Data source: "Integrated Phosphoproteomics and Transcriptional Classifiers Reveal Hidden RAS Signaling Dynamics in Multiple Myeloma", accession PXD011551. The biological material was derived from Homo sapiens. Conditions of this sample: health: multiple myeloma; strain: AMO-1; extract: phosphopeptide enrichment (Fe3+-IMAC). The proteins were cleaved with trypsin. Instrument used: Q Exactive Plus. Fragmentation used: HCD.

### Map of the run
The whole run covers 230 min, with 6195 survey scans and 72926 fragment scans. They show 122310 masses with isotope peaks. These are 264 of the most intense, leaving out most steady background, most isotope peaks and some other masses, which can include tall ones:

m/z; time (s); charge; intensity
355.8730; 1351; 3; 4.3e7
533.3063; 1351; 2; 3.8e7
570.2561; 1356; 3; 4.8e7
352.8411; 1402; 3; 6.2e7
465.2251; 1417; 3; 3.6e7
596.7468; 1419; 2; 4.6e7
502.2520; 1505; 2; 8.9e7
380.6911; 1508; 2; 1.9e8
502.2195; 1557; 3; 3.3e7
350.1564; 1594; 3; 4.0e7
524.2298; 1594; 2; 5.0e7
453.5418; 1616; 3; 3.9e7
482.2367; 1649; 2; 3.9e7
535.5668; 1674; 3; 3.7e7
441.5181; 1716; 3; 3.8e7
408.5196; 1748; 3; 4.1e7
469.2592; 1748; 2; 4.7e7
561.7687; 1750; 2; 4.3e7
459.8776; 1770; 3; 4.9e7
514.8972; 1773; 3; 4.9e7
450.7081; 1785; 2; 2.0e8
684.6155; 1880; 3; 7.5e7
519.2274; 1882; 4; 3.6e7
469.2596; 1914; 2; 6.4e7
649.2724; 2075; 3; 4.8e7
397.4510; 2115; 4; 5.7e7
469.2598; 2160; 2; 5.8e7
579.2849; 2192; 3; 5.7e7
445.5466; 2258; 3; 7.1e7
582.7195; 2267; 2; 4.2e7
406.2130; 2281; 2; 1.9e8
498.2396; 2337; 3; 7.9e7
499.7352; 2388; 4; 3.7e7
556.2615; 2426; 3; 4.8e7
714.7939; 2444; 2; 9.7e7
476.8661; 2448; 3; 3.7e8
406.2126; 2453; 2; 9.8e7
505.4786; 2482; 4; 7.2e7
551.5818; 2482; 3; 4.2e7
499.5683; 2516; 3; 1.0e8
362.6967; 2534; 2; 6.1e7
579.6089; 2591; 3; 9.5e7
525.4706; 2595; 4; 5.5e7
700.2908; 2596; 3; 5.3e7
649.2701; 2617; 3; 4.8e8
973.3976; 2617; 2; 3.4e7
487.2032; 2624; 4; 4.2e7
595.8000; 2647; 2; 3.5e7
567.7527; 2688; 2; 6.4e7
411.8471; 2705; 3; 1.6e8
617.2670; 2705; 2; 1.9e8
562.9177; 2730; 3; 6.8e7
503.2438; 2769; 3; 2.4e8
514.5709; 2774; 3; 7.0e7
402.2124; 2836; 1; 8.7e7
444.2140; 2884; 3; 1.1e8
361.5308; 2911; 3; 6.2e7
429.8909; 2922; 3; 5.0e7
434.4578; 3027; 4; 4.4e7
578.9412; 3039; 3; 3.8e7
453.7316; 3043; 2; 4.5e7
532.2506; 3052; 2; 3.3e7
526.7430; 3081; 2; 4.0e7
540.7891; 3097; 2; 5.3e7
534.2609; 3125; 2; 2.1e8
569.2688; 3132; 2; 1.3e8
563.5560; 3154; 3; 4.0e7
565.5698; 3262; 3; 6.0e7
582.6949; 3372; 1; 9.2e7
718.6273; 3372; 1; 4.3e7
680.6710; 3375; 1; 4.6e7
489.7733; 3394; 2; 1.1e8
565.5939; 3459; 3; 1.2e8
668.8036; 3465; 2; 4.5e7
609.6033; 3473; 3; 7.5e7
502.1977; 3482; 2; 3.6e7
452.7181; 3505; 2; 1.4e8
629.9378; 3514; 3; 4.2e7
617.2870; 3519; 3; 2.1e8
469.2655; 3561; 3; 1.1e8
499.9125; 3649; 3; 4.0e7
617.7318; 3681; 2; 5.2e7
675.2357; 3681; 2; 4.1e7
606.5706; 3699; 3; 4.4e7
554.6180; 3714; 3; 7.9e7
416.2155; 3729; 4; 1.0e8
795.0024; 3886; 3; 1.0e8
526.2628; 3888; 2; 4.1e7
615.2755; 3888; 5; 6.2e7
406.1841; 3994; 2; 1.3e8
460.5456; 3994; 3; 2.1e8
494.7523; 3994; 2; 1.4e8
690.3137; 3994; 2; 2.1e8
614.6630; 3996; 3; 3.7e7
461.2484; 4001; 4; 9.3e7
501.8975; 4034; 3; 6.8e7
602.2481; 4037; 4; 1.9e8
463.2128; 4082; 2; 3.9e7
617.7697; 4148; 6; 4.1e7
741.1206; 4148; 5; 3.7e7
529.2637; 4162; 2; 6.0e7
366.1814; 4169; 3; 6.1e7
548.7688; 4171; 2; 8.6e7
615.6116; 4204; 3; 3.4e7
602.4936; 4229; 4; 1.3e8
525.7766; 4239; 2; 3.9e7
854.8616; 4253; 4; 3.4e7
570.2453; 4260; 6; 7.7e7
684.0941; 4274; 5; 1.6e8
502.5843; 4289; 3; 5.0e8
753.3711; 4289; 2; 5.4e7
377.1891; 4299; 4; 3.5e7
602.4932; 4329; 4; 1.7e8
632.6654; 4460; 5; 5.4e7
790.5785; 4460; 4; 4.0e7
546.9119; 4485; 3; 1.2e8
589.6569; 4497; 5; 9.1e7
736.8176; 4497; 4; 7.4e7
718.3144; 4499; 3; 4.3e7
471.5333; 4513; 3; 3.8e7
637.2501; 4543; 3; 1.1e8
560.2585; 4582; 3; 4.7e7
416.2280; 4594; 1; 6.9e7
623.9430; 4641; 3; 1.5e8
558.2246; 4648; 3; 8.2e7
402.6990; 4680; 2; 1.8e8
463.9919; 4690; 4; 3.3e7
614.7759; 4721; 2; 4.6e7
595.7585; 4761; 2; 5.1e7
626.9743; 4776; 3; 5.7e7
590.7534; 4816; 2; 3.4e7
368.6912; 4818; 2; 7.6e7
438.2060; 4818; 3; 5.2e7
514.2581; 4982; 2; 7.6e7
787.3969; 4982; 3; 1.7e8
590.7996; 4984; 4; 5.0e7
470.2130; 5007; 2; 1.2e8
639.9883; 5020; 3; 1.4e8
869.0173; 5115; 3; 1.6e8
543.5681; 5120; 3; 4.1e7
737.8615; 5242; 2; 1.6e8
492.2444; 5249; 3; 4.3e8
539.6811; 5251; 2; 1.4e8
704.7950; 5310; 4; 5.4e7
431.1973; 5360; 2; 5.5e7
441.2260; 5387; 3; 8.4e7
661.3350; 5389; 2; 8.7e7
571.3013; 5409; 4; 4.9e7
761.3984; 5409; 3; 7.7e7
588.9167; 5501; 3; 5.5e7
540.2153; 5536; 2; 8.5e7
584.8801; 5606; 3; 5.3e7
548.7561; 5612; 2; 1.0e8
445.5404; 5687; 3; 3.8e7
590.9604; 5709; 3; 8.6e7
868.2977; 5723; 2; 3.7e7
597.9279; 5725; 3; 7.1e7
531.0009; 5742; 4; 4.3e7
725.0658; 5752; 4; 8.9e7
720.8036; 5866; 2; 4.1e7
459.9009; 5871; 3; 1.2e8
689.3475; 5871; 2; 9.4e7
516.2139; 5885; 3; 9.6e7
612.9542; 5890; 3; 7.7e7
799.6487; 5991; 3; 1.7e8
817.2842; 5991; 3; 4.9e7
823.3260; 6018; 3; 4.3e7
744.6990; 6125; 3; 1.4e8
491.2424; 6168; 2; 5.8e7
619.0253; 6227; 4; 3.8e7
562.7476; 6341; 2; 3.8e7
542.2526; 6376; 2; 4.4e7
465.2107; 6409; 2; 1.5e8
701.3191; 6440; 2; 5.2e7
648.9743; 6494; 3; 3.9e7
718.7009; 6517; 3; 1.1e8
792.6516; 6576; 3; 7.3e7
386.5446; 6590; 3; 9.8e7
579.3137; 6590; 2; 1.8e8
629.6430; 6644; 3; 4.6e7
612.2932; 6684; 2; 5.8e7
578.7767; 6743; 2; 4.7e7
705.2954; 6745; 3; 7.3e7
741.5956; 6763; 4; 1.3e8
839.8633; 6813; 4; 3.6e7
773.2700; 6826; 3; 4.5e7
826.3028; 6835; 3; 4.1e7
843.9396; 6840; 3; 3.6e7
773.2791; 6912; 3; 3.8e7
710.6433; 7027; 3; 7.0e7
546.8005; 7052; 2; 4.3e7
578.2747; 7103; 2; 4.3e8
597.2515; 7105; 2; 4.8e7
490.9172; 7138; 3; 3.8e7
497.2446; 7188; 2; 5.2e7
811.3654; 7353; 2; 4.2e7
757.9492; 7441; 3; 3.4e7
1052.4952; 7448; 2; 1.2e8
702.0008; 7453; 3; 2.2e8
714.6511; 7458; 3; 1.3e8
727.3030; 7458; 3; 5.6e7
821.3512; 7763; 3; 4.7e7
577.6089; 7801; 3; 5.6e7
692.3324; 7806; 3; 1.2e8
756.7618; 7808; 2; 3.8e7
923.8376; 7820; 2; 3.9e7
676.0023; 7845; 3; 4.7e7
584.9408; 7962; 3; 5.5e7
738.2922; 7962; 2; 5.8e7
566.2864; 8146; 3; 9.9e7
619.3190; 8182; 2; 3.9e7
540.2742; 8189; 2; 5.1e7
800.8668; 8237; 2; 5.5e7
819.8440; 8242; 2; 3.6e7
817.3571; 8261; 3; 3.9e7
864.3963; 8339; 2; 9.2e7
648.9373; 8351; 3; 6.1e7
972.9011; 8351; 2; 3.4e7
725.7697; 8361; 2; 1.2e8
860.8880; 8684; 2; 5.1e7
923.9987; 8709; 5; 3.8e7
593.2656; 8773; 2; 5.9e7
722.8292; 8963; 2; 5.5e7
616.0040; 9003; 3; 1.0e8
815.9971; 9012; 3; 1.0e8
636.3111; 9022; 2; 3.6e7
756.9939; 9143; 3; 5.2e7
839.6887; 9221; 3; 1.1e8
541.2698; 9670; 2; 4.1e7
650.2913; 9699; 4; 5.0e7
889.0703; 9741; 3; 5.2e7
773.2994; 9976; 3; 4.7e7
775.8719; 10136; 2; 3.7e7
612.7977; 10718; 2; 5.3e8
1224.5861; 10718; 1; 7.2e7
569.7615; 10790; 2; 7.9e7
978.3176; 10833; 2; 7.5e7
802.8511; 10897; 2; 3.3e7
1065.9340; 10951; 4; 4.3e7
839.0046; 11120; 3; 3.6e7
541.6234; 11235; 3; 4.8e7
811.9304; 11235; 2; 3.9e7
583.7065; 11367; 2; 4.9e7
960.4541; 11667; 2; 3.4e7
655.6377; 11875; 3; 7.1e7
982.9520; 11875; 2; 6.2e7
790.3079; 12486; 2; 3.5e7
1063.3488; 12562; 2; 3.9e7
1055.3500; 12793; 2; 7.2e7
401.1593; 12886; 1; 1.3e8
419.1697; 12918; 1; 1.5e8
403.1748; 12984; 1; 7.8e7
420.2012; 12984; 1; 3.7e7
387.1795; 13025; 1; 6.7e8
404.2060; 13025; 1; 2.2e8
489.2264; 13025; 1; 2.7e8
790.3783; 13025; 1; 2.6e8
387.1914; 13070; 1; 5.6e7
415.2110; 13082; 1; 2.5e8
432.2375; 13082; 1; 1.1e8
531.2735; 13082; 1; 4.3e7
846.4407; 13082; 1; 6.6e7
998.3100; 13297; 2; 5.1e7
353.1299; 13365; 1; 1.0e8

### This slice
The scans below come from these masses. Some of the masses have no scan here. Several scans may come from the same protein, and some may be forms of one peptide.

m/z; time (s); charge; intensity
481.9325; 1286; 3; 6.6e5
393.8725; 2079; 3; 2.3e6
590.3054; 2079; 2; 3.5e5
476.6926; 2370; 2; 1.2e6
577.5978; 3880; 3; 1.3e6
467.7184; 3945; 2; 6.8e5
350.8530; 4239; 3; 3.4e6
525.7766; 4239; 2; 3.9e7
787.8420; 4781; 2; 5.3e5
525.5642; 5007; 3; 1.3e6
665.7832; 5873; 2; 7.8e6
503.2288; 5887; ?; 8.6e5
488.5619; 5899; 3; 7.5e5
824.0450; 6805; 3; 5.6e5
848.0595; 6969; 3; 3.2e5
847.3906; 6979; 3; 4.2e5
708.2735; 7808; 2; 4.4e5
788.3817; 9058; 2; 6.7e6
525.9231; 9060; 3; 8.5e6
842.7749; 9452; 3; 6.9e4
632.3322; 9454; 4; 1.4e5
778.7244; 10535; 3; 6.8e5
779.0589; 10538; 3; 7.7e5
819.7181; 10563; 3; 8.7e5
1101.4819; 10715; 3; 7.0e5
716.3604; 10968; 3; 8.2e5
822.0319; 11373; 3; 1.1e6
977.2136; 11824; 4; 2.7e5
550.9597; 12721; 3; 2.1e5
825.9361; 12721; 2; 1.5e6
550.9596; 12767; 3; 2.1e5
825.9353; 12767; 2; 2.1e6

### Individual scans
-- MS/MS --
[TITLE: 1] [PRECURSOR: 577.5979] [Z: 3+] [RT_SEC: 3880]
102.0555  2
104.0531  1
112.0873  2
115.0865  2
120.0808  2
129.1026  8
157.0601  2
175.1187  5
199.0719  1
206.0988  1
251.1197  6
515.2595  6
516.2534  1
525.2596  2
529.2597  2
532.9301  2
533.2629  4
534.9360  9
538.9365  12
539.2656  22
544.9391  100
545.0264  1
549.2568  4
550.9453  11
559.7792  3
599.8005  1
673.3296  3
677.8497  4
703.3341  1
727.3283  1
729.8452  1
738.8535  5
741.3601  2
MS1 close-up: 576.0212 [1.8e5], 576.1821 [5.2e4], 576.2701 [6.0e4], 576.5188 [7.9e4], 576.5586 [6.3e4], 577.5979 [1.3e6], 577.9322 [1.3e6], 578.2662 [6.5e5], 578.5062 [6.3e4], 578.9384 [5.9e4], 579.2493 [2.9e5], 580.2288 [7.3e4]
Peptide: RMFGGPGTASRPSSS(ph)R
Match probability: 0.30
Other contenders: RMFGGPGTASRPS(ph)SSR, 0.20; RMFGGPGTASRPSS(ph)SR, 0.20; RMFGGPGTAS(ph)RPSSSR, 0.10
These differ only in where the modification sits.
Fragment assignments, taking the likeliest candidate: 544.94 [parent-H3PO4^3]; 515.26 [y5-H3PO4]; 175.12 [y1]; 738.85 [y15-H3PO4^2]; 549.26 [b5]; 559.78 [b11^2]; 673.33 [y14-H3PO4^2]; 120.08 [imm(F)]; 112.09 [imm(R-NH3)]; 703.33 [b7]; 599.80 [b12-NH3^2]; 729.85 [b15-H3PO4^2]; 104.05 [imm(M)]

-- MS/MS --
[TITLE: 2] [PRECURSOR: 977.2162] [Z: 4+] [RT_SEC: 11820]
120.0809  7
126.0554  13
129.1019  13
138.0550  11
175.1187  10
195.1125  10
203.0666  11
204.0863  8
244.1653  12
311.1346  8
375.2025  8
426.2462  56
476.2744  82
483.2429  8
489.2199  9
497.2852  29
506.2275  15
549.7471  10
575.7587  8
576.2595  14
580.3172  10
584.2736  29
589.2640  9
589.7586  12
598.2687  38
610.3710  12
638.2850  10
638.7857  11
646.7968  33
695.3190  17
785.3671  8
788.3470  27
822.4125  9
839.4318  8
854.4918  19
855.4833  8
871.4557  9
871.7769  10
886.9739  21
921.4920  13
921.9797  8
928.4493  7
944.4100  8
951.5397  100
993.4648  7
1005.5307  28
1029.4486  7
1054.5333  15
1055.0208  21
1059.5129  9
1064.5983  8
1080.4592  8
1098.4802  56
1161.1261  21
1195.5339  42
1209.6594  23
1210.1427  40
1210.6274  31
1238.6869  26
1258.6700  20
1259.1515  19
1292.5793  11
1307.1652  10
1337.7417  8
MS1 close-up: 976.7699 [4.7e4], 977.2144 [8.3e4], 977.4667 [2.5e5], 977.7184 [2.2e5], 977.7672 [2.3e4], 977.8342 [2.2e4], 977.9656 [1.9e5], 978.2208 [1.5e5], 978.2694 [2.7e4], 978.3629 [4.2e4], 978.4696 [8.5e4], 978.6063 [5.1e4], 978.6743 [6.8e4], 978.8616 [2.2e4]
Peptide: SDNSDIRPSGS(ph)PPPPTLPAS(ph)PSNHVSSLPPFIAPPGR
Match probability: 0.60
Other contenders: SDNSDIRPS(ph)GSPPPPTLPAS(ph)PSNHVSSLPPFIAPPGR, 0.30; SDNS(ph)DIRPSGSPPPPTLPAS(ph)PSNHVSSLPPFIAPPGR, 0.05
These differ only in where the modification sits.
Fragment assignments, taking the likeliest candidate: 951.54 [y9]; 476.27 [y9^2]; 1098.48 [b11-H3PO4]; 426.25 [y4]; 1195.53 [b12-H3PO4]; 598.27 [b12-H3PO4^2]; 646.80 [b13-H3PO4^2]; 497.29 [y5]; 1005.53 [y20-H3PO4^2]; 788.35 [b7]; 1238.69 [y12]; 1209.66 [y24-H3PO4^2]; 1161.13 [y23-H3PO4^2]; 886.97 [y17^2]; 854.49 [y8]; 695.32 [b14-H3PO4^2]; 506.23 [b10-H2O^2]; 1054.53 [y20^2]; 921.49 [y18-H3PO4^2]; 610.37 [y6]; 203.07 [b2]; 1292.58 [b13-H3PO4]; 549.75 [b11-H3PO4^2]; 871.78 [y25^3]; 175.12 [y1]; 1307.17 [y25^2]; 195.11 [int PP]; 839.43 [y24^3]; 1337.74 [y13]; 1029.45 [b10]; 120.08 [imm(F)]

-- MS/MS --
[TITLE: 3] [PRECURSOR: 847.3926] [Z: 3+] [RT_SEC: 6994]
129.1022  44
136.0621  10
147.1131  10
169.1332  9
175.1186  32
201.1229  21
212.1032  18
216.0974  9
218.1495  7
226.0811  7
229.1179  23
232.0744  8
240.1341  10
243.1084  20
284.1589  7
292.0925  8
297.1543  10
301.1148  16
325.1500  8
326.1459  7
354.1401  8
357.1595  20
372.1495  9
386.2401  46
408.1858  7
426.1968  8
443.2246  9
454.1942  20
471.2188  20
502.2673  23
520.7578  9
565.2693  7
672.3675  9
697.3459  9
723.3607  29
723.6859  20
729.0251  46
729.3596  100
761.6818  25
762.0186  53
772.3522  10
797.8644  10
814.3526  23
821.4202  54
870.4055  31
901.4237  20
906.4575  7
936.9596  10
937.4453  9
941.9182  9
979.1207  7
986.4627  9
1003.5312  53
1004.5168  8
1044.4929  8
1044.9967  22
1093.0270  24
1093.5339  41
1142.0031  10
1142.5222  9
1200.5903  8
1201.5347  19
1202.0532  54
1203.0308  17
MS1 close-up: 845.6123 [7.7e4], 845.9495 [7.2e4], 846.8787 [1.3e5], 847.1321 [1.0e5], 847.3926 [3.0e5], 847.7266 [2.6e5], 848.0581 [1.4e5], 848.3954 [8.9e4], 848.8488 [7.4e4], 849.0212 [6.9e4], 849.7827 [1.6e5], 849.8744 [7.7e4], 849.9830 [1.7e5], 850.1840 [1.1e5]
Peptide: VEGNAVAC(cam)PVSSAQS(ph)PPHSAGAPAAK
Match probability: 0.70
Other contenders: VEGNAVAC(cam)PVSS(ph)AQSPPHSAGAPAAK, 0.10; VEGNAVAC(cam)PVS(ph)SAQSPPHSAGAPAAK, 0.10
These differ only in where the modification sits.
Fragment assignments, taking the likeliest candidate: 821.42 [y18-H3PO4^2]; 1003.53 [y11]; 386.24 [y4]; 129.10 [y1-H2O]; 870.41 [y18^2]; 723.36 [y16-H3PO4^2]; 502.27 [y11^2]; 229.12 [b2]; 201.12 [a2]; 454.19 [b5-NH3]; 243.11 [int GNA]; 357.16 [int C(cam)PV]; 471.22 [b5]; 301.11 [int EGN]; 772.35 [y16^2]; 147.11 [y1]; 936.96 [y20-H3PO4^2]; 240.13 [int APA]; 297.15 [int AGAP]; 216.10 [int SAG]; 672.37 [y8]; 372.15 [int EGNA]; 941.92 [y19-NH3^2]; 443.22 [a5]; 284.16 [int PVS]; 218.15 [y2]

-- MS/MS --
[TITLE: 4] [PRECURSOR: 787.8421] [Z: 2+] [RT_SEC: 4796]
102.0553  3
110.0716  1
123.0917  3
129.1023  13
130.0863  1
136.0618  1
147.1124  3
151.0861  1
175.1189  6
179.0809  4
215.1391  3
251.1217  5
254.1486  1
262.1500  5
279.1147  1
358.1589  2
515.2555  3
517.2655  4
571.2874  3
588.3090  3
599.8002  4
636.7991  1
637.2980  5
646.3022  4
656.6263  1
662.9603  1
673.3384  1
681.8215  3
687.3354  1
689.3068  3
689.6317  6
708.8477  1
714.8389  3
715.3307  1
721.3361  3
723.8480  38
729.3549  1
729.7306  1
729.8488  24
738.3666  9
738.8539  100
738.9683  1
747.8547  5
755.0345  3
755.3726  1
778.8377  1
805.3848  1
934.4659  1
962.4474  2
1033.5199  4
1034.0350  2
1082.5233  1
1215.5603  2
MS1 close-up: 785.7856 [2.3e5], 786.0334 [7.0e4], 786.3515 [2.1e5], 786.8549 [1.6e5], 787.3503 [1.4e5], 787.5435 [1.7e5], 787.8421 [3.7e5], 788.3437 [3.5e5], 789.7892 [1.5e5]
Peptide: MFGGPGTASRPSS(ph)SR
Match probability: 0.50
Other contenders: MFGGPGTASRPS(ph)SSR, 0.35
These differ only in where the modification sits.
Fragment assignments, taking the likeliest candidate: 738.85 [parent-H3PO4^2]; 175.12 [y1]; 262.15 [y2]; 251.12 [a2]; 599.80 [y13-H3PO4^2]; 515.26 [y5-H3PO4]; 571.29 [y12-H3PO4^2]; 962.45 [b10]; 1215.56 [b13-H3PO4]; 673.34 [y14-H3PO4^2]; 279.11 [b2]; 778.84 [parent-H2O^2]

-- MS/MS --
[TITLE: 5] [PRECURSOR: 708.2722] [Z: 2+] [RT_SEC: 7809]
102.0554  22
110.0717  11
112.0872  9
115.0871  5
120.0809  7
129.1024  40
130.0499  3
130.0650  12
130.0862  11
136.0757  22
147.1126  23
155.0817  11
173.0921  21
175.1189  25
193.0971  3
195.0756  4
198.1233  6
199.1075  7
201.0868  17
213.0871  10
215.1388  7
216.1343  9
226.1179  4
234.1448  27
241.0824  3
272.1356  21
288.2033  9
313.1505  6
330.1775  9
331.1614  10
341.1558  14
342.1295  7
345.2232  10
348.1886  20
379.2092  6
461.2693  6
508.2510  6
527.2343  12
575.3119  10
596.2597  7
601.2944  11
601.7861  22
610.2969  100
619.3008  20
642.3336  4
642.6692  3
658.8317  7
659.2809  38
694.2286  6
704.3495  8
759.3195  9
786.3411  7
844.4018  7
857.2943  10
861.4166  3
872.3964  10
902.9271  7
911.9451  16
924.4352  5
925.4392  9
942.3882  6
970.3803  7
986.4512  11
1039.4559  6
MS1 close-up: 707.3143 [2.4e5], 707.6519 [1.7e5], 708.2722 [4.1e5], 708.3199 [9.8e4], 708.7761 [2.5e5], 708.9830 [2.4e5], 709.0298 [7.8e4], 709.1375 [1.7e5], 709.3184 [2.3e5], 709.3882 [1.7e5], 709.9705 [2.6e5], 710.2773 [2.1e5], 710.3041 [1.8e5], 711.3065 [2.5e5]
Peptide: RDS(ph)WS(ph)YINSK
Match probability: 0.85
Other contenders: RDS(ph)WSY(ph)INSK, 0.10
These differ only in where the modification sits.
Fragment assignments, taking the likeliest candidate: 129.10 [y1-H2O]; 659.28 [parent-H3PO4^2]; 234.14 [y2]; 147.11 [y1]; 136.08 [imm(Y)]; 272.14 [b2]; 348.19 [y3]; 341.16 [b3-H3PO4]; 527.23 [b4-H3PO4]; 130.09 [y1-NH3]; 331.16 [y3-NH3]; 857.29 [b6-H3PO4]; 112.09 [imm(R-NH3)]; 330.18 [y3-H2O]; 216.13 [y2-H2O]; 970.38 [b7-H3PO4]; 461.27 [y4]; 694.23 [b5-H3PO4]

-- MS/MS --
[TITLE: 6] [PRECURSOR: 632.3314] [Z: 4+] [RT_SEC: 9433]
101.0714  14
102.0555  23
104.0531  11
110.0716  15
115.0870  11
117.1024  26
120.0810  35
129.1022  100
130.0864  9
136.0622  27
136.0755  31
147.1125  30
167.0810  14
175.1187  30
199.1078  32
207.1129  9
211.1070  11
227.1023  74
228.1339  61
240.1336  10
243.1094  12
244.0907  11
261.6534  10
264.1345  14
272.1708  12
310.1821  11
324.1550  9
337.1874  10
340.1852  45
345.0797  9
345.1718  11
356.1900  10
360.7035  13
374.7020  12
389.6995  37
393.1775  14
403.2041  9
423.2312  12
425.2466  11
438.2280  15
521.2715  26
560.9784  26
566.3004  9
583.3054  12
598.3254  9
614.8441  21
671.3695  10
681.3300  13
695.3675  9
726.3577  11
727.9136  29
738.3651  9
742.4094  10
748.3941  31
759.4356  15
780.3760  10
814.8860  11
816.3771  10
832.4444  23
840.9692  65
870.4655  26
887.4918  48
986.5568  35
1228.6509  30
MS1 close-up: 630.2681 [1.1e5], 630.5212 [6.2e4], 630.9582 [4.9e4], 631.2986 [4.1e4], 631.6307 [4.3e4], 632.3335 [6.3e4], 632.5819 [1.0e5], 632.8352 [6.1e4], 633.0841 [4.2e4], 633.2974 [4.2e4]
Peptide: VQKS(ph)PPEPEIINQVQQNELKK
Match probability: 0.99
Other contenders: -
Fragment assignments: 129.10 [y1-H2O]; 840.97 [y14^2]; 228.13 [b2]; 887.49 [y7]; 340.19 [int PEI]; 986.56 [y8]; 748.39 [b7-H3PO4]; 147.11 [y1]; 1228.65 [y10]; 727.91 [y12^2]; 560.98 [y14^3]; 870.47 [y7-NH3]; 102.06 [imm(E)]; 832.44 [y14-NH3^2]; 614.84 [y10^2]; 759.44 [y6]; 101.07 [imm(Q)]; 423.23 [b8-H3PO4^2]; 374.70 [b7-H3PO4^2]; 310.18 [b6-H3PO4^2]; 211.11 [b2-NH3]; 425.25 [b4-H3PO4]; 356.19 [int INQ]; 671.37 [y11^2]; 261.65 [b5-H3PO4^2]; 742.41 [y6-NH3]; 324.16 [int PPE]; 130.09 [y1-NH3]; 695.37 [int PEIINQ]

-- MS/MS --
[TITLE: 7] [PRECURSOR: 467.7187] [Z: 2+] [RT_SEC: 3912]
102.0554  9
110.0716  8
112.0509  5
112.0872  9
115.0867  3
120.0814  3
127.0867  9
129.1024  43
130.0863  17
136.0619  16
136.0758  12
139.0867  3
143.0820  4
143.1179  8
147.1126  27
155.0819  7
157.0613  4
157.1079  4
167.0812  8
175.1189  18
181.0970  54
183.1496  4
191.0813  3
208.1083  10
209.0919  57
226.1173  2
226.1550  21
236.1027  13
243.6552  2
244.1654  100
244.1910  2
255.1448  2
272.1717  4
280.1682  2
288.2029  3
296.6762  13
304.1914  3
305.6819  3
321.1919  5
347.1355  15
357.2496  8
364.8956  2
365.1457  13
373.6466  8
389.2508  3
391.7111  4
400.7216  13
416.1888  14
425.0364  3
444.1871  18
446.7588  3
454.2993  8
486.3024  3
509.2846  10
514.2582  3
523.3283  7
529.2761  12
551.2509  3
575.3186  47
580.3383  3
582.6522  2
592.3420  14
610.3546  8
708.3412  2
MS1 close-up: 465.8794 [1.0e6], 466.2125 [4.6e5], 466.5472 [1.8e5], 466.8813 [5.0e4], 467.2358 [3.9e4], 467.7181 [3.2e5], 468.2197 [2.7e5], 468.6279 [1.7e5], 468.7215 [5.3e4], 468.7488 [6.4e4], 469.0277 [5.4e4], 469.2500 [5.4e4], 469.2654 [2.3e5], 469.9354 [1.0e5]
Peptide: EPSS(ph)PLPK
Match probability: 0.75
Other contenders: EPS(ph)SPLPK, 0.20
These differ only in where the modification sits.
Fragment assignments, taking the likeliest candidate: 244.17 [y2]; 209.09 [b2-H2O]; 129.10 [y1-H2O]; 147.11 [y1]; 226.16 [y2-H2O]; 130.09 [y1-NH3]; 102.06 [a1]; 610.35 [y6-H3PO4]; 454.30 [y4]; 357.25 [y3]; 523.33 [y5-H3PO4]; 305.68 [y6-H3PO4^2]

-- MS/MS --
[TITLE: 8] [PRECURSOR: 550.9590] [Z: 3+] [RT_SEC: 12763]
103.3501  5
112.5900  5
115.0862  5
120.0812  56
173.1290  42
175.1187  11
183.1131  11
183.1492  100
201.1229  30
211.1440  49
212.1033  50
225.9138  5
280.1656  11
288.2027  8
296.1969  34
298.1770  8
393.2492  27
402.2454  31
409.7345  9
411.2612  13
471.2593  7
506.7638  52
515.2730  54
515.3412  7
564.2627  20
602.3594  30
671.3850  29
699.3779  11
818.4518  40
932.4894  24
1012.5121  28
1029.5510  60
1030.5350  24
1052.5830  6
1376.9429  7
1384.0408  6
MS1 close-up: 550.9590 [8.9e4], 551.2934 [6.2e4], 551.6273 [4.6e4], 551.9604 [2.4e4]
Peptide: ISLPLPNFS(ph)SLNLR
Match probability: 0.98
Other contenders: -
Fragment assignments: 183.15 [int LP-CO]; 1029.55 [y9-H3PO4]; 120.08 [imm(F)]; 515.27 [y9-H3PO4^2]; 212.10 [int PN]; 211.14 [int LP]; 173.13 [a2]; 818.45 [y7-H3PO4]; 296.20 [b3-H2O]; 402.25 [y3]; 602.36 [y5]; 201.12 [b2]; 671.39 [y6-H3PO4]; 393.25 [b4-H2O]; 932.49 [y8-H3PO4]; 564.26 [y9^2]; 411.26 [b4]; 183.11 [b2-H2O]; 280.17 [int SLP-H2O]; 175.12 [y1]; 298.18 [int SLP]; 288.20 [y2]

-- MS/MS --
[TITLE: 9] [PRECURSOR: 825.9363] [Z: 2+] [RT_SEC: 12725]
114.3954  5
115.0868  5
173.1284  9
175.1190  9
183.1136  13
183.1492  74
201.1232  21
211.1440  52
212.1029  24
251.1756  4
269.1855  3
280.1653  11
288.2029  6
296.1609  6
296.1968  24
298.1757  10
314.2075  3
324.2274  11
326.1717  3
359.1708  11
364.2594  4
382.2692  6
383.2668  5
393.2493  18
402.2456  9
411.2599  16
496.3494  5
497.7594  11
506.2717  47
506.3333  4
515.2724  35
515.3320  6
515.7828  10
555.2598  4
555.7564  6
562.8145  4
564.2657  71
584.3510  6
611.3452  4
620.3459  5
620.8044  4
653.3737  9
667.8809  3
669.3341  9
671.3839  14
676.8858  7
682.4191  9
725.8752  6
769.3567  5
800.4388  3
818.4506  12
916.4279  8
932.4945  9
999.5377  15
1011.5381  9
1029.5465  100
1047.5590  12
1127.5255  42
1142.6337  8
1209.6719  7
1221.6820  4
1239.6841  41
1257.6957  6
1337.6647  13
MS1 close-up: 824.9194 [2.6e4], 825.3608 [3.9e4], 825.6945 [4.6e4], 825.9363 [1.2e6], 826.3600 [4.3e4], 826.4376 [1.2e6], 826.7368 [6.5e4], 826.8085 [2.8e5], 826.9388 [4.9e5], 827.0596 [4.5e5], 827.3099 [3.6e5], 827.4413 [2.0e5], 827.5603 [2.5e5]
The same neutral mass as scan 8, at another charge. A modification may sit on another residue here, which would move the fragments between the two sites. Recurring here: that scan's b2, b4, y1, y2, y3 and y9^2.
Peptide: ISLPLPNFSS(ph)LNLR
Match probability: 0.90
Other contenders: ISLPLPNFS(ph)SLNLR, 0.10
These differ only in where the modification sits.
Fragment assignments, taking the likeliest candidate: 1029.55 [y9-H3PO4]; 183.15 [int LP-CO]; 564.27 [y9^2]; 211.14 [int LP]; 1127.53 [y9]; 1239.68 [y11-H3PO4]; 515.27 [y9-H3PO4^2]; 212.10 [int PN]; 296.20 [b3-H2O]; 201.12 [b2]; 393.25 [b4-H2O]; 411.26 [b4]; 671.38 [y6-H3PO4]; 1337.66 [y11]; 183.11 [b2-H2O]; 818.45 [y7-H3PO4]; 280.17 [int SLP-H2O]; 359.17 [int PNF]; 324.23 [int LPL]; 298.18 [int SLP]; 175.12 [y1]; 669.33 [y11^2]; 173.13 [a2]; 932.49 [y8-H3PO4]; 402.25 [y3]; 1142.63 [y10-H3PO4]; 916.43 [y7]; 676.89 [y12-H3PO4^2]; 725.88 [y12^2]; 515.33 [y4]; 288.20 [y2]; 584.35 [y5-H3PO4]; 555.76 [y9-NH3^2]; 383.27 [a4]; 620.35 [y11-H3PO4^2]; 769.36 [y6]; 555.26 [y9-H2O^2]; 620.80 [y10^2]; 506.33 [b5-H2O]; 314.21 [b3]

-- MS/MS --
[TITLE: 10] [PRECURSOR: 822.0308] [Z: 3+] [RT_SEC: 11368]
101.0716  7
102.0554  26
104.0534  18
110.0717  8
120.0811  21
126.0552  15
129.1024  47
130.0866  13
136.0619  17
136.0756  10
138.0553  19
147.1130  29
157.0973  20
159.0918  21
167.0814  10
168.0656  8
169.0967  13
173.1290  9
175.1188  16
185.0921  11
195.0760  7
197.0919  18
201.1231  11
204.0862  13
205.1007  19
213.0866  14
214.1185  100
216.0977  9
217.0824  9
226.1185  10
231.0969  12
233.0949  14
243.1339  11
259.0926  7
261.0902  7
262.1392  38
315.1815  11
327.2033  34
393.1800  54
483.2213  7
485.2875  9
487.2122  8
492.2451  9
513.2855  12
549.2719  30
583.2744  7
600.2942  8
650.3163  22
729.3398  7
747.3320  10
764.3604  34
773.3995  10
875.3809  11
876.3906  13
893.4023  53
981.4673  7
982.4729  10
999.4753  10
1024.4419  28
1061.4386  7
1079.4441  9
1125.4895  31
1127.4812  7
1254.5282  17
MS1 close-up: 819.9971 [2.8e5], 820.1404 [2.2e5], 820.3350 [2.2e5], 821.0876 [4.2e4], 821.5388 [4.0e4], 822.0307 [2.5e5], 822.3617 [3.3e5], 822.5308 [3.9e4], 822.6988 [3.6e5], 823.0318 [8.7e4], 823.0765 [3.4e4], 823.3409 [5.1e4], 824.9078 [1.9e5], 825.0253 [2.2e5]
Peptide: VNLWKS(ph)DSSLETMENTGVMDK
Match probability: 0.35
Other contenders: VNLWKSDS(ph)SLETMENTGVMDK, 0.35; VNLWKSDSS(ph)LETMENTGVMDK, 0.25
These differ only in where the modification sits.
Fragment assignments, taking the likeliest candidate: 214.12 [b2]; 393.18 [y3]; 893.40 [y8]; 129.10 [y1-H2O]; 262.14 [y2]; 327.20 [b3]; 764.36 [y7]; 1125.49 [y10]; 549.27 [y5]; 147.11 [y1]; 1024.44 [y9]; 102.06 [imm(E)]; 650.32 [y6]; 159.09 [imm(W)]; 157.10 [int GV]; 205.10 [int TM-CO]; 104.05 [imm(M)]; 197.09 [y3^2]; 1254.53 [y11]; 233.09 [int TM]; 213.09 [int ET-H2O]; 130.09 [y1-NH3]; 513.29 [b4]; 231.10 [int ET]; 201.12 [int SL]; 315.18 [int WK]; 243.13 [int LE]; 747.33 [y7-NH3]; 216.10 [int NT]; 492.25 [y4]; 173.13 [int SL-CO]; 485.29 [a4]; 261.09 [int ME]

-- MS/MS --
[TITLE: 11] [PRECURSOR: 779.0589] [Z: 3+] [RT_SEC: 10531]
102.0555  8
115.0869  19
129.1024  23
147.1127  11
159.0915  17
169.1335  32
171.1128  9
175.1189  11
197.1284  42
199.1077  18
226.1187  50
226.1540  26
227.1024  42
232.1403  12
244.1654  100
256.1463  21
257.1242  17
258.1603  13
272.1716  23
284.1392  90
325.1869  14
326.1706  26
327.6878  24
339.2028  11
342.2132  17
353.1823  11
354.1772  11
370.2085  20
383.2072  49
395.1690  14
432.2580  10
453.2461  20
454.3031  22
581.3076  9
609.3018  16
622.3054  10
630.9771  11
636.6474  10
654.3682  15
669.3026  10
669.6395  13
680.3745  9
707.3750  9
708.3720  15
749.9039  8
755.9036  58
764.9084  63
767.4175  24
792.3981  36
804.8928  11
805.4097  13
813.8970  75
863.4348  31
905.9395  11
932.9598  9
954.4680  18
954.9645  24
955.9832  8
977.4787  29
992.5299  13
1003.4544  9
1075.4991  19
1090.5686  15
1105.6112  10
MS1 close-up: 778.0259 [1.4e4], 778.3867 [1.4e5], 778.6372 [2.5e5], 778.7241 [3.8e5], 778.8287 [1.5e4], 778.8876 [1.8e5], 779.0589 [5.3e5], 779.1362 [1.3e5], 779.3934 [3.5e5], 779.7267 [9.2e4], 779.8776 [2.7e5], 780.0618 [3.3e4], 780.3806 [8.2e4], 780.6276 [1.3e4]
Peptide: VPEPWVPPSSAPREPSS(ph)PLPK with an M+1 precursor
Match probability: 0.65
Other contenders: VPEPWVPPSSAPREPS(ph)SPLPK with an M+1 precursor, 0.20; VPEPWVPPSS(ph)APREPSSPLPK with an M+1 precursor, 0.05
These differ only in where the modification sits.
Fragment assignments, taking the likeliest candidate: 244.17 [y2]; 813.90 [y15^2]; 764.91 [y15-H3PO4^2]; 383.21 [int PWV]; 197.13 [b2]; 169.13 [a2]; 863.43 [y16^2]; 226.15 [y2-H2O]; 326.17 [b3]; 129.10 [y1-H2O]; 454.30 [y4]; 159.09 [imm(W)]; 609.30 [b5]; 708.37 [b6]; 804.89 [y15-H2O^2]; 147.11 [y1]; 581.31 [a5]; 680.37 [a6]; 102.06 [imm(E)]

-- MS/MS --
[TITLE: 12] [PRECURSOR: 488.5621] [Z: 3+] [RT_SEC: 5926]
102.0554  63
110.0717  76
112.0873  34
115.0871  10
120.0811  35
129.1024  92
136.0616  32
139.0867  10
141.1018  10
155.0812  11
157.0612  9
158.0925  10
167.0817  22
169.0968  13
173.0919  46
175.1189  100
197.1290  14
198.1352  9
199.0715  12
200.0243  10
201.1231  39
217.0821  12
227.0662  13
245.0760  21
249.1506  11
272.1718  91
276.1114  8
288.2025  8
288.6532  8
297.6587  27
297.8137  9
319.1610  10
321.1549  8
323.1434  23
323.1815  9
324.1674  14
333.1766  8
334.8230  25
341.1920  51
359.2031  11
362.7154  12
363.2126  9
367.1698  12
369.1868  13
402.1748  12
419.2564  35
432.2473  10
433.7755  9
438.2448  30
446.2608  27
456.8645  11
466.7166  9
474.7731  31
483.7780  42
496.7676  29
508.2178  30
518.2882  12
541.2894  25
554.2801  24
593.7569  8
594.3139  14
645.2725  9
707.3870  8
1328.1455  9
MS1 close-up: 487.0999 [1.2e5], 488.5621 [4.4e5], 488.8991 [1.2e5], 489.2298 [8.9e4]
Peptide: no reliable match

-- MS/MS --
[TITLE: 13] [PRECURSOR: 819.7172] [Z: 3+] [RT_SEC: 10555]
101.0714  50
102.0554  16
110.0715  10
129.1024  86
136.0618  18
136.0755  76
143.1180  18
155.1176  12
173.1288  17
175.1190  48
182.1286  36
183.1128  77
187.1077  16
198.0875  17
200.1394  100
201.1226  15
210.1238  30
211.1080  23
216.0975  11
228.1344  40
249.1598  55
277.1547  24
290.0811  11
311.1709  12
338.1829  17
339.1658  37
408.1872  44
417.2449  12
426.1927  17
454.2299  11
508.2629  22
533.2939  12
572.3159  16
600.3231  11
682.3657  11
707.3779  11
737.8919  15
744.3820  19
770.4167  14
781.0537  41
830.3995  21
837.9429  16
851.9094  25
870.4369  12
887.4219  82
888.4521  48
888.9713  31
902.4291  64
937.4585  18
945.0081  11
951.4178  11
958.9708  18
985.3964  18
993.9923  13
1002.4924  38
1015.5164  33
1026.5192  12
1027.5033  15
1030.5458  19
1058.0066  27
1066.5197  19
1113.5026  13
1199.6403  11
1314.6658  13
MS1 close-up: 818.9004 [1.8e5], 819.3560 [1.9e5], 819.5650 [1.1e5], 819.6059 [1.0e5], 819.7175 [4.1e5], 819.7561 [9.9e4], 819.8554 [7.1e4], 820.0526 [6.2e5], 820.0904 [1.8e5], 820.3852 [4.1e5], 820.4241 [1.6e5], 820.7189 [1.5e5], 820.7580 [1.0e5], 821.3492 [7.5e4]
Peptide: QVQSLTC(cam)EVDALKGTNES(ph)LER
Match probability: 0.90
Other contenders: QVQSLTC(cam)EVDALKGT(ph)NESLER, 0.10
These differ only in where the modification sits.
Fragment assignments, taking the likeliest candidate: 200.14 [a2]; 887.42 [y8-H3PO4]; 183.11 [int SL-H2O]; 902.43 [y16-H3PO4^2]; 101.07 [a1]; 175.12 [y1]; 228.13 [b2]; 1002.49 [y18-H3PO4^2]; 339.17 [b3-NH3]; 1015.52 [y9-H3PO4]; 210.12 [b2-H2O]; 851.91 [y15-H3PO4^2]; 211.11 [b2-NH3]; 508.26 [y9-H3PO4^2]; 830.40 [y7-H3PO4]; 1066.52 [y19-H3PO4^2]; 937.46 [b17^2]; 958.97 [y17-H3PO4^2]; 985.40 [y8]; 198.09 [int QS-H2O]; 338.18 [b3-H2O]; 426.19 [b4-NH3]; 173.13 [int SL-CO]; 102.06 [imm(E)]; 201.12 [int SL]; 1113.50 [y9]; 1314.67 [y12-H3PO4]; 417.24 [y3]; 290.08 [int C(cam)E]; 707.38 [y13-H3PO4^2]; 1199.64 [y11-H3PO4]; 951.42 [y16^2]; 216.10 [int QS]; 600.32 [y11-H3PO4^2]

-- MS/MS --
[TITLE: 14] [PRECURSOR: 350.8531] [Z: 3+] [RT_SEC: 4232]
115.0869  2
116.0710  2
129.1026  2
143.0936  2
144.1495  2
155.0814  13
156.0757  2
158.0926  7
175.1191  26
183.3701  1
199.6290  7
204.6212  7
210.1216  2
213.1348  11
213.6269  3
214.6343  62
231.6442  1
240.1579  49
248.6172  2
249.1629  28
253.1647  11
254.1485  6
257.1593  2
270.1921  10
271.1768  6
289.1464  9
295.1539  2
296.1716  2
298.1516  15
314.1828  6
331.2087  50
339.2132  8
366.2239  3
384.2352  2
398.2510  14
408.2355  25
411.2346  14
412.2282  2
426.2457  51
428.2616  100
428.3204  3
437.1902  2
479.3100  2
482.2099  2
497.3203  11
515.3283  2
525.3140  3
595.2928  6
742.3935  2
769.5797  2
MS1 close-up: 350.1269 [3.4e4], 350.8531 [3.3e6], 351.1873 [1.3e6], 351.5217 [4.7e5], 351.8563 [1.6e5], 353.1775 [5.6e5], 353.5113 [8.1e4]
Peptide: LRS(ph)SVPGVR
Match probability: 0.90
Other contenders: LRSS(ph)VPGVR, 0.10
These differ only in where the modification sits.
Fragment assignments, taking the likeliest candidate: 428.26 [y4]; 214.63 [y4^2]; 426.25 [b4-H3PO4]; 331.21 [y3]; 175.12 [y1]; 411.23 [y4-NH3]; 155.08 [int PG]; 253.16 [b2-NH3]; 270.19 [b2]; 339.21 [b3-H3PO4]; 158.09 [y1-NH3]; 254.15 [int VPG]; 314.18 [y3-NH3]; 525.31 [b5-H3PO4]; 213.63 [b4-H3PO4^2]; 257.16 [y2-NH3]; 437.19 [b3]

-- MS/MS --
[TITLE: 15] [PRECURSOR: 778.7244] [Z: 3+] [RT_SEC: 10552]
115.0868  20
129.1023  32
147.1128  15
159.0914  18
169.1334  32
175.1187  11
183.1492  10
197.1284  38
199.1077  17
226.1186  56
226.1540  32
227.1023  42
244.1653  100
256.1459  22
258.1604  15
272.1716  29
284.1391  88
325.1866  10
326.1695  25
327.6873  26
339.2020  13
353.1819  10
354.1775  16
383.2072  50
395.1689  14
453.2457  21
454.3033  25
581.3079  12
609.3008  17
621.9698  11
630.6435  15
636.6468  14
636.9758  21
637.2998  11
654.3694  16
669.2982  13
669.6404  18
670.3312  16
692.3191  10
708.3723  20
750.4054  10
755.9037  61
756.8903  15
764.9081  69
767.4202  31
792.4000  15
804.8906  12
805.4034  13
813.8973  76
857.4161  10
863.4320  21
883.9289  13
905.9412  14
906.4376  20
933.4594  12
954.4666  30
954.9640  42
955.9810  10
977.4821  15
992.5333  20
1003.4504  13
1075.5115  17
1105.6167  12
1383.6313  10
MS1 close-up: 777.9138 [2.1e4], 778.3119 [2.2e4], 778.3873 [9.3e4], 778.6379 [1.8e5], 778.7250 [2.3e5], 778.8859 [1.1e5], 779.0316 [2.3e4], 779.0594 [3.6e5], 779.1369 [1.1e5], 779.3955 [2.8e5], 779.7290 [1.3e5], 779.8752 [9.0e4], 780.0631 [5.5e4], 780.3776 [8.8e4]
Peptide: VPEPWVPPSSAPREPSS(ph)PLPK
Match probability: 0.65
Other contenders: VPEPWVPPSSAPREPS(ph)SPLPK, 0.20; VPEPWVPPSS(ph)APREPSSPLPK, 0.05
These differ only in where the modification sits.
Fragment assignments, taking the likeliest candidate: 244.17 [y2]; 813.90 [y15^2]; 764.91 [y15-H3PO4^2]; 383.21 [int PWV]; 197.13 [b2]; 169.13 [a2]; 226.15 [y2-H2O]; 129.10 [y1-H2O]; 326.17 [b3]; 454.30 [y4]; 863.43 [y16^2]; 708.37 [b6]; 159.09 [imm(W)]; 609.30 [b5]; 670.33 [y18^3]; 147.11 [y1]; 805.40 [b15-NH3^2]; 804.89 [y15-H2O^2]; 581.31 [a5]

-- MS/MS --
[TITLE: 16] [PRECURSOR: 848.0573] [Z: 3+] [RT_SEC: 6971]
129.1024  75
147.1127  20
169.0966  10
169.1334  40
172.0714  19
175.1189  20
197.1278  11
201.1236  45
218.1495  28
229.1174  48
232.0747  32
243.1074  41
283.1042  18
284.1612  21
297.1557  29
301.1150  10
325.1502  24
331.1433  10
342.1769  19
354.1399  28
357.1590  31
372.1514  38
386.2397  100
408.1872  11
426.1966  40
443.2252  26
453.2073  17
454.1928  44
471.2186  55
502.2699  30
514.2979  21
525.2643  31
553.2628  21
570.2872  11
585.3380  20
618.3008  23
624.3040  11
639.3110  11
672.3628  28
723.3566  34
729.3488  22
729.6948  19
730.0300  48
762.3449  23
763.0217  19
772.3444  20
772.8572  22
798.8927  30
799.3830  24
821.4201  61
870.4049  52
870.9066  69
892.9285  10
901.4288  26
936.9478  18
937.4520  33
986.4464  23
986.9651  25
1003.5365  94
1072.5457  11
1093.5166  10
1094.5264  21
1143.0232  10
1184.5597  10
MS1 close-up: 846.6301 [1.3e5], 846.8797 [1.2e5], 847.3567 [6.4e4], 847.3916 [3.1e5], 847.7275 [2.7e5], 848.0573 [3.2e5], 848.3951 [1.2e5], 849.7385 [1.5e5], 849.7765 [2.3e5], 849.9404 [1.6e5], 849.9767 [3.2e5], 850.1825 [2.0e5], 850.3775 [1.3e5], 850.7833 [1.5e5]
Peptide: VEGNAVAC(cam)PVSSAQS(ph)PPHSAGAPAAK with an M+2 precursor
Match probability: 0.85
Other contenders: VEGNAVAC(cam)PVSS(ph)AQSPPHSAGAPAAK with an M+2 precursor, 0.05; VEGNAVAC(cam)PVS(ph)SAQSPPHSAGAPAAK with an M+2 precursor, 0.05
These differ only in where the modification sits.
Fragment assignments, taking the likeliest candidate: 386.24 [y4]; 1003.54 [y11]; 129.10 [y1-H2O]; 870.91 [y18^2 M+1]; 821.42 [y18-H3PO4^2]; 471.22 [b5]; 870.40 [y18^2]; 229.12 [b2]; 201.12 [a2]; 454.19 [b5-NH3]; 243.11 [int GNA]; 169.13 [int PV-CO]; 372.15 [int EGNA]; 723.36 [y16-H3PO4^2]; 937.45 [y20-H3PO4^2 M+1]; 232.07 [int AC(cam)]; 357.16 [int C(cam)PV]; 502.27 [y11^2]; 297.16 [int AGAP]; 218.15 [y2]; 672.36 [y8]; 901.43 [y19-H3PO4^2]; 443.23 [a5]; 514.30 [y6]; 553.26 [b6-NH3]; 284.16 [int PVS]; 772.34 [y16^2]; 585.34 [y7]; 147.11 [y1]; 342.18 [int GNAV]; 172.07 [int GN]; 283.10 [int EGN-H2O]; 936.95 [y20-H3PO4^2]; 453.21 [b5-H2O]; 624.30 [b7-NH3]; 197.13 [int PV]; 570.29 [b6]; 1072.55 [y12-H3PO4]; 301.12 [int EGN]; 169.10 [int AP]; 331.14 [int VAC(cam)]

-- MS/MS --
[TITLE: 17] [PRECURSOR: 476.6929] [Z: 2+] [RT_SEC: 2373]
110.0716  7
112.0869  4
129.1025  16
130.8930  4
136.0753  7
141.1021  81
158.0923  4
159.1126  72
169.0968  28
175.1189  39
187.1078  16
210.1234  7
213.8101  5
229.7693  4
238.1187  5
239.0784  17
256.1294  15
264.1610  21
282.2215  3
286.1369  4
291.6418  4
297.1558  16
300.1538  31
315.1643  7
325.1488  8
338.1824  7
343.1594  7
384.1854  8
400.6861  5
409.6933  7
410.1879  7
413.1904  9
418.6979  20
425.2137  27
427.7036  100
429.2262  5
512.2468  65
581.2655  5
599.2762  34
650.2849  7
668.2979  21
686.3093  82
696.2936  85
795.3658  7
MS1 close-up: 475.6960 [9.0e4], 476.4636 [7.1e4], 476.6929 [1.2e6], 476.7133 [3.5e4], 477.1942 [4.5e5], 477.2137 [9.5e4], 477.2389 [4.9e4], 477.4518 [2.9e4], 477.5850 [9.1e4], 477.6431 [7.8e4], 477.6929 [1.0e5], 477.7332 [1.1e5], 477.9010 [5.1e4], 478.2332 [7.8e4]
Peptide: S(ph)VSSSSYR
Match probability: 0.95
Other contenders: -
Fragment assignments: 427.70 [parent-H3PO4^2]; 686.31 [y6]; 159.11 [int VS-CO]; 512.25 [y4]; 175.12 [y1]; 599.28 [y5]; 169.10 [b2-H3PO4]; 425.21 [y3]; 668.30 [y6-H2O]; 239.08 [a2]; 187.11 [int VS]; 256.13 [b3-H3PO4]; 384.19 [y7-H2O^2]; 136.08 [imm(Y)]; 343.16 [b4-H3PO4]; 338.18 [y2]; 581.27 [y5-H2O]; 158.09 [y1-NH3]; 112.09 [imm(R-NH3)]

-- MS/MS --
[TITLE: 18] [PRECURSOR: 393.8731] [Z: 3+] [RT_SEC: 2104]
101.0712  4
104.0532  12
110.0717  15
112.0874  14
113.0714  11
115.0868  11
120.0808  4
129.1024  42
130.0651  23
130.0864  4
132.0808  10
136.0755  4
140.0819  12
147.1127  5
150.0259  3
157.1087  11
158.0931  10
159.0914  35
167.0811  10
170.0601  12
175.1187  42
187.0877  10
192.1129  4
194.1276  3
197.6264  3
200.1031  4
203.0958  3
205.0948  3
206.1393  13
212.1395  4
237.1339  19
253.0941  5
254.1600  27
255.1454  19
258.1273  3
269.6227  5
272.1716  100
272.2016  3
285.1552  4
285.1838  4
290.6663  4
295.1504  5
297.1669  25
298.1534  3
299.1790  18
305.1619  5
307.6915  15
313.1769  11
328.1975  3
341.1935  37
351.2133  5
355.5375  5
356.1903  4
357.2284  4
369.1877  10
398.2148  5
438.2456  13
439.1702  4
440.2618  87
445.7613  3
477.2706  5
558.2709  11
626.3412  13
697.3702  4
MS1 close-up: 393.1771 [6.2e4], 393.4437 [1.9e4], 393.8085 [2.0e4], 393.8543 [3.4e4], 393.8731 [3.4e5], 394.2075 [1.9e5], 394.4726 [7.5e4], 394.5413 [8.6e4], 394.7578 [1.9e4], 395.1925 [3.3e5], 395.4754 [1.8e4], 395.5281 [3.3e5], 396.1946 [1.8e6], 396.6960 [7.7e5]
Peptide: KKQAWVS(ph)PR
Match probability: 0.99
Other contenders: -
Fragment assignments: 272.17 [y2]; 440.26 [y4-H3PO4]; 129.10 [b2^2]; 175.12 [y1]; 341.19 [y3-H3PO4]; 159.09 [imm(W)]; 254.16 [y2-H2O]; 255.15 [y2-NH3]; 112.09 [imm(R-NH3)]; 626.34 [y5-H3PO4]; 313.18 [b5-NH3^2]; 157.11 [y1-H2O]; 158.09 [y1-NH3]; 477.27 [y8-H3PO4^2]; 269.62 [y4^2]; 439.17 [y3]; 101.07 [imm(Q)]; 200.10 [int QA]; 328.20 [int KQA]

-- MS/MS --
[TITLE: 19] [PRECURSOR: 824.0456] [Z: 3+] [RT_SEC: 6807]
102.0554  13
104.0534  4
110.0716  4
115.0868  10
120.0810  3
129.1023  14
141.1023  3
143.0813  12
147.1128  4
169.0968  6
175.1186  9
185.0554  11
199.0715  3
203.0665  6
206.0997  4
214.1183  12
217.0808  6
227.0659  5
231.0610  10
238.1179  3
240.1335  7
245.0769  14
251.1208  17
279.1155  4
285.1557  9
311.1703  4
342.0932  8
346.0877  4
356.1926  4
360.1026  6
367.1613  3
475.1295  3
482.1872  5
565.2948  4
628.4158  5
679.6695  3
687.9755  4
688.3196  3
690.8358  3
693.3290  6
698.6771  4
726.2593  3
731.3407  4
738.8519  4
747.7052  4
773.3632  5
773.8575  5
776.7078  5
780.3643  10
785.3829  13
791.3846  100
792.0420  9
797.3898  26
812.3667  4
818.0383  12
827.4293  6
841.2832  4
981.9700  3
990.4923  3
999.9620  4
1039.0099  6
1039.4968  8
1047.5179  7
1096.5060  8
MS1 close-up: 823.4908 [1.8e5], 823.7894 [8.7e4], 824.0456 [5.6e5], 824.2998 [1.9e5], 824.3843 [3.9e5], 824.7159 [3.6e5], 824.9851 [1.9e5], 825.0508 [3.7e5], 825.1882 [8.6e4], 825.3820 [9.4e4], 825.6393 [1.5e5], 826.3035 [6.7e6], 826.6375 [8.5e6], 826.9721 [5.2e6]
Peptide: MFGGPGTASRPSSSRS(ph)YVTTSTR
Match probability: 0.65
Other contenders: MFGGPGTASRPSSS(ph)RSYVTTSTR, 0.05; MFGGPGTASRPSS(ph)SRSYVTTSTR, 0.05; MFGGPGTASRPS(ph)SSRSYVTTSTR, 0.05
These differ only in where the modification sits.
Fragment assignments, taking the likeliest candidate: 791.38 [parent-H3PO4^3]; 251.12 [a2]; 818.04 [parent-H2O^3]; 780.36 [y22^3]; 175.12 [y1]; 1096.51 [y21^2]; 1047.52 [y21-H3PO4^2]; 827.43 [y7]; 773.36 [b16-H3PO4^2]; 731.34 [y21^3]; 104.05 [imm(M)]; 279.12 [b2]; 565.29 [y5]; 738.85 [b15^2]; 990.49 [y19-H3PO4^2]; 120.08 [imm(F)]

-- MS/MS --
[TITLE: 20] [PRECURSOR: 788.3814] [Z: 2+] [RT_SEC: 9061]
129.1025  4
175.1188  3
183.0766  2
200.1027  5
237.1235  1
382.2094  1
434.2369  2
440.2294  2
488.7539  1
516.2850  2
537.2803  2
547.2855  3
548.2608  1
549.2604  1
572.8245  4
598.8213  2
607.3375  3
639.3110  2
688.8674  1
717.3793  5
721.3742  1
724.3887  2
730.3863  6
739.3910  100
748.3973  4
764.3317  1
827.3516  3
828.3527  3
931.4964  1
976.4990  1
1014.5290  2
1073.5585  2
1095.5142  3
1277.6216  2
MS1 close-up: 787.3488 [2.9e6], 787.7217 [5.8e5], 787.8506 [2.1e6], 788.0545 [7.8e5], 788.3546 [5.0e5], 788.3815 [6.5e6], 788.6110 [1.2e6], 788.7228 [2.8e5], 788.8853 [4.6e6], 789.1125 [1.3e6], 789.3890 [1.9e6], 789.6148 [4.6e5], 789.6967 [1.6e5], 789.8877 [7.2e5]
Peptide: TYS(ph)LGSALRPSTSR
Match probability: 0.90
Other contenders: -
Fragment assignments: 739.39 [parent-H3PO4^2]; 572.82 [y11^2]; 175.12 [y1]; 607.34 [y12-H3PO4^2]; 547.29 [y5]; 516.29 [y10^2]; 1014.53 [y10-NH3]; 688.87 [y13-H3PO4^2]; 237.12 [a2]; 931.50 [b9-H3PO4]

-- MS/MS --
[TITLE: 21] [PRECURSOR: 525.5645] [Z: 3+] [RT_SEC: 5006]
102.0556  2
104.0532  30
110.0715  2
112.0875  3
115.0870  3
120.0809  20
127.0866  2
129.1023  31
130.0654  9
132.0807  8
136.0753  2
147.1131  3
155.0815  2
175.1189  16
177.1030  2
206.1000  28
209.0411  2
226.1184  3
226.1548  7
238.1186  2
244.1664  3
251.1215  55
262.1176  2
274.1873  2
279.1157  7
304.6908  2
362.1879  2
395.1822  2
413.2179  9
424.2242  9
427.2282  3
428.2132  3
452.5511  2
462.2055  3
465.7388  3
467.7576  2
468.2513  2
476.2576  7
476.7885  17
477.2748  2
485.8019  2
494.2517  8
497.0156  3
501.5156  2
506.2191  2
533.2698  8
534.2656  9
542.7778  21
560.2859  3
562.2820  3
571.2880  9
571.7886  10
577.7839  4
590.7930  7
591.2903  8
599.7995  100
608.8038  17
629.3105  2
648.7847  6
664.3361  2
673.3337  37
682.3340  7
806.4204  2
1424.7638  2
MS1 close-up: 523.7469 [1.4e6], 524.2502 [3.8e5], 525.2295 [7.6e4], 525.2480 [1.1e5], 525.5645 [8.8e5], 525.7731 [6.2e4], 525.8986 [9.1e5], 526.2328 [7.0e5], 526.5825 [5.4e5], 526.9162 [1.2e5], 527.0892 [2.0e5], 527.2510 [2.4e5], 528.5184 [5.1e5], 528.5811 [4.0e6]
Peptide: MFGGPGT(ph)ASRPSSSR
Match probability: 0.95
Other contenders: -
Fragment assignments: 599.80 [y13-H3PO4^2]; 251.12 [a2]; 673.33 [y14-H3PO4^2]; 104.05 [imm(M)]; 542.78 [y11-H3PO4^2]; 120.08 [imm(F)]; 175.12 [y1]; 571.79 [y12-H3PO4^2 M+1]; 424.22 [y8^2]; 571.29 [y12-H3PO4^2]; 494.25 [y10-H3PO4^2]; 533.27 [y5]; 279.12 [b2]; 648.78 [y13^2]; 112.09 [imm(R-NH3)]; 465.74 [y9-H3PO4^2]; 155.08 [int GP]; 262.12 [int FGG]; 127.09 [int GP-CO]; 506.22 [y9-NH3^2]

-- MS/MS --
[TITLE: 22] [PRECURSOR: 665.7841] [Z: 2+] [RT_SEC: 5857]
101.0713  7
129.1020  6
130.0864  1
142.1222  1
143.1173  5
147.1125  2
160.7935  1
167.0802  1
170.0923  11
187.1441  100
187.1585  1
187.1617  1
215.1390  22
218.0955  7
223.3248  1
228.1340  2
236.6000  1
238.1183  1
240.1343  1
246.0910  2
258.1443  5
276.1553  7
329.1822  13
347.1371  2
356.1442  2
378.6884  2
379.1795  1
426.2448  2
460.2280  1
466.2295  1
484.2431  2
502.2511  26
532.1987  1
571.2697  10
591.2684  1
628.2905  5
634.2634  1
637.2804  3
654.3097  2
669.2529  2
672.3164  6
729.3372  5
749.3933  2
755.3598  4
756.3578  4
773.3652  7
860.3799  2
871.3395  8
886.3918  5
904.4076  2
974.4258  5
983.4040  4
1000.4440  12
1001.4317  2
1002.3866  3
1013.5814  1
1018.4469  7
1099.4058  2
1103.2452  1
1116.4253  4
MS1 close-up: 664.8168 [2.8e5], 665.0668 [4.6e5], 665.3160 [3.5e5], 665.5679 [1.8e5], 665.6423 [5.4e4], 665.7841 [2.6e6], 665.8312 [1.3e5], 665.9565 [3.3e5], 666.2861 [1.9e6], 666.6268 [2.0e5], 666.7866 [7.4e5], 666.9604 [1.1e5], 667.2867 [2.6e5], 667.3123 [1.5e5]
Peptide: TLNMTTS(ph)PEEK
Match probability: 0.99
Other contenders: -
Fragment assignments: 187.14 [a2]; 502.25 [y4]; 215.14 [b2]; 329.18 [b3]; 571.27 [y5-H3PO4]; 871.34 [y7]; 1018.45 [y9-H3PO4]; 276.16 [y2]; 218.10 [int NM-CO]; 773.37 [y7-H3PO4]; 129.10 [y1-H2O]; 672.32 [y6-H3PO4]; 258.14 [y2-H2O]; 1116.43 [y9]; 1002.39 [y8]; 228.13 [int LN]; 246.09 [int NM]; 904.41 [y8-H3PO4]; 347.14 [int NMT]; 147.11 [y1]; 356.14 [int PEE]; 484.24 [y4-H2O]; 1099.41 [y9-NH3]; 669.25 [y5]; 130.09 [y1-NH3]; 460.23 [b4]

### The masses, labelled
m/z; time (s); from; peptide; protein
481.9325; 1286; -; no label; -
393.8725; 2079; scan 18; KKQAWVS(ph)PR; JSRP1
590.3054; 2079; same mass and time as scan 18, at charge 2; KKQAWVS(ph)PR; JSRP1
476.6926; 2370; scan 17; S(ph)VSSSSYR; VIM
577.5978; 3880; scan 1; RMFGGPGTASRPSSS(ph)R (site uncertain); VIM
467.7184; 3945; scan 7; EPSS(ph)PLPK (site uncertain); JSRP1
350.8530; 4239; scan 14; LRS(ph)SVPGVR (site uncertain); VIM
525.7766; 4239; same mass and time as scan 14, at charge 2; LRS(ph)SVPGVR (site uncertain); VIM
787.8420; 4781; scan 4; MFGGPGTASRPSS(ph)SR (site uncertain); VIM
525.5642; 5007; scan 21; MFGGPGT(ph)ASRPSSSR; VIM
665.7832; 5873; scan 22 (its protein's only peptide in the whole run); TLNMTTS(ph)PEEK; GMPS (rests on one peptide)
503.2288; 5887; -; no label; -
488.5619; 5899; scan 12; no label; -
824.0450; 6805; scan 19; MFGGPGTASRPSSSRS(ph)YVTTSTR (site uncertain); VIM
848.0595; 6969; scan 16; VEGNAVAC(cam)PVSSAQS(ph)PPHSAGAPAAK with an M+2 precursor (site uncertain); KMT2C
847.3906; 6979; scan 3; VEGNAVAC(cam)PVSSAQS(ph)PPHSAGAPAAK (site uncertain); KMT2C
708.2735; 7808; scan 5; RDS(ph)WS(ph)YINSK (site uncertain); ITGA4
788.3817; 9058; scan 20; TYS(ph)LGSALRPSTSR; VIM
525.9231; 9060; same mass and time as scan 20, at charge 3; TYS(ph)LGSALRPSTSR; VIM
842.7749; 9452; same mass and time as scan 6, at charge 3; VQKS(ph)PPEPEIINQVQQNELKK; INPP5F
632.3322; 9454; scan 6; VQKS(ph)PPEPEIINQVQQNELKK; INPP5F
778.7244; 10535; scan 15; VPEPWVPPSSAPREPSS(ph)PLPK (site uncertain); JSRP1
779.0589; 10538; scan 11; VPEPWVPPSSAPREPSS(ph)PLPK with an M+1 precursor (site uncertain); JSRP1
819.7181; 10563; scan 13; QVQSLTC(cam)EVDALKGTNES(ph)LER (site uncertain); VIM
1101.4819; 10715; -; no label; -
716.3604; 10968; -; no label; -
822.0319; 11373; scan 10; VNLWKS(ph)DSSLETMENTGVMDK (site uncertain); INPP5F
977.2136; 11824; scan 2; SDNSDIRPSGS(ph)PPPPTLPAS(ph)PSNHVSSLPPFIAPPGR (site uncertain); KMT2C
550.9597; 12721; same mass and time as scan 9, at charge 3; ISLPLPNFSS(ph)LNLR (site uncertain); VIM
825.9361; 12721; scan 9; ISLPLPNFSS(ph)LNLR (site uncertain); VIM
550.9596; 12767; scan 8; ISLPLPNFS(ph)SLNLR; VIM
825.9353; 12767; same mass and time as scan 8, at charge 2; ISLPLPNFS(ph)SLNLR; VIM

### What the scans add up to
- Scans 1, 4, 8, 9, 13, 14, 17, 19, 20 and 21: 8 peptides of Vimentin (VIM, P08670). These scans cover residues 5-50, 70-78, 322-342 and 411-424 of its 466 residues.
- Scans 2, 3 and 16: 2 peptides of Histone-lysine N-methyltransferase 2C (KMT2C, Q8NEZ4). These scans cover residues 2927-2963 and 3744-3769 of its 4911 residues.
- Scans 6 and 10: 2 peptides of Phosphatidylinositide phosphatase SAC2 (INPP5F, Q9Y2H2). These scans cover residues 822-842 and 1100-1120 of its 1132 residues.
- Scans 7, 11, 15 and 18: 3 peptides of Junctional sarcoplasmic reticulum protein 1 (JSRP1, Q96MG2). These scans cover residues 158-178 and 302-310 of its 331 residues.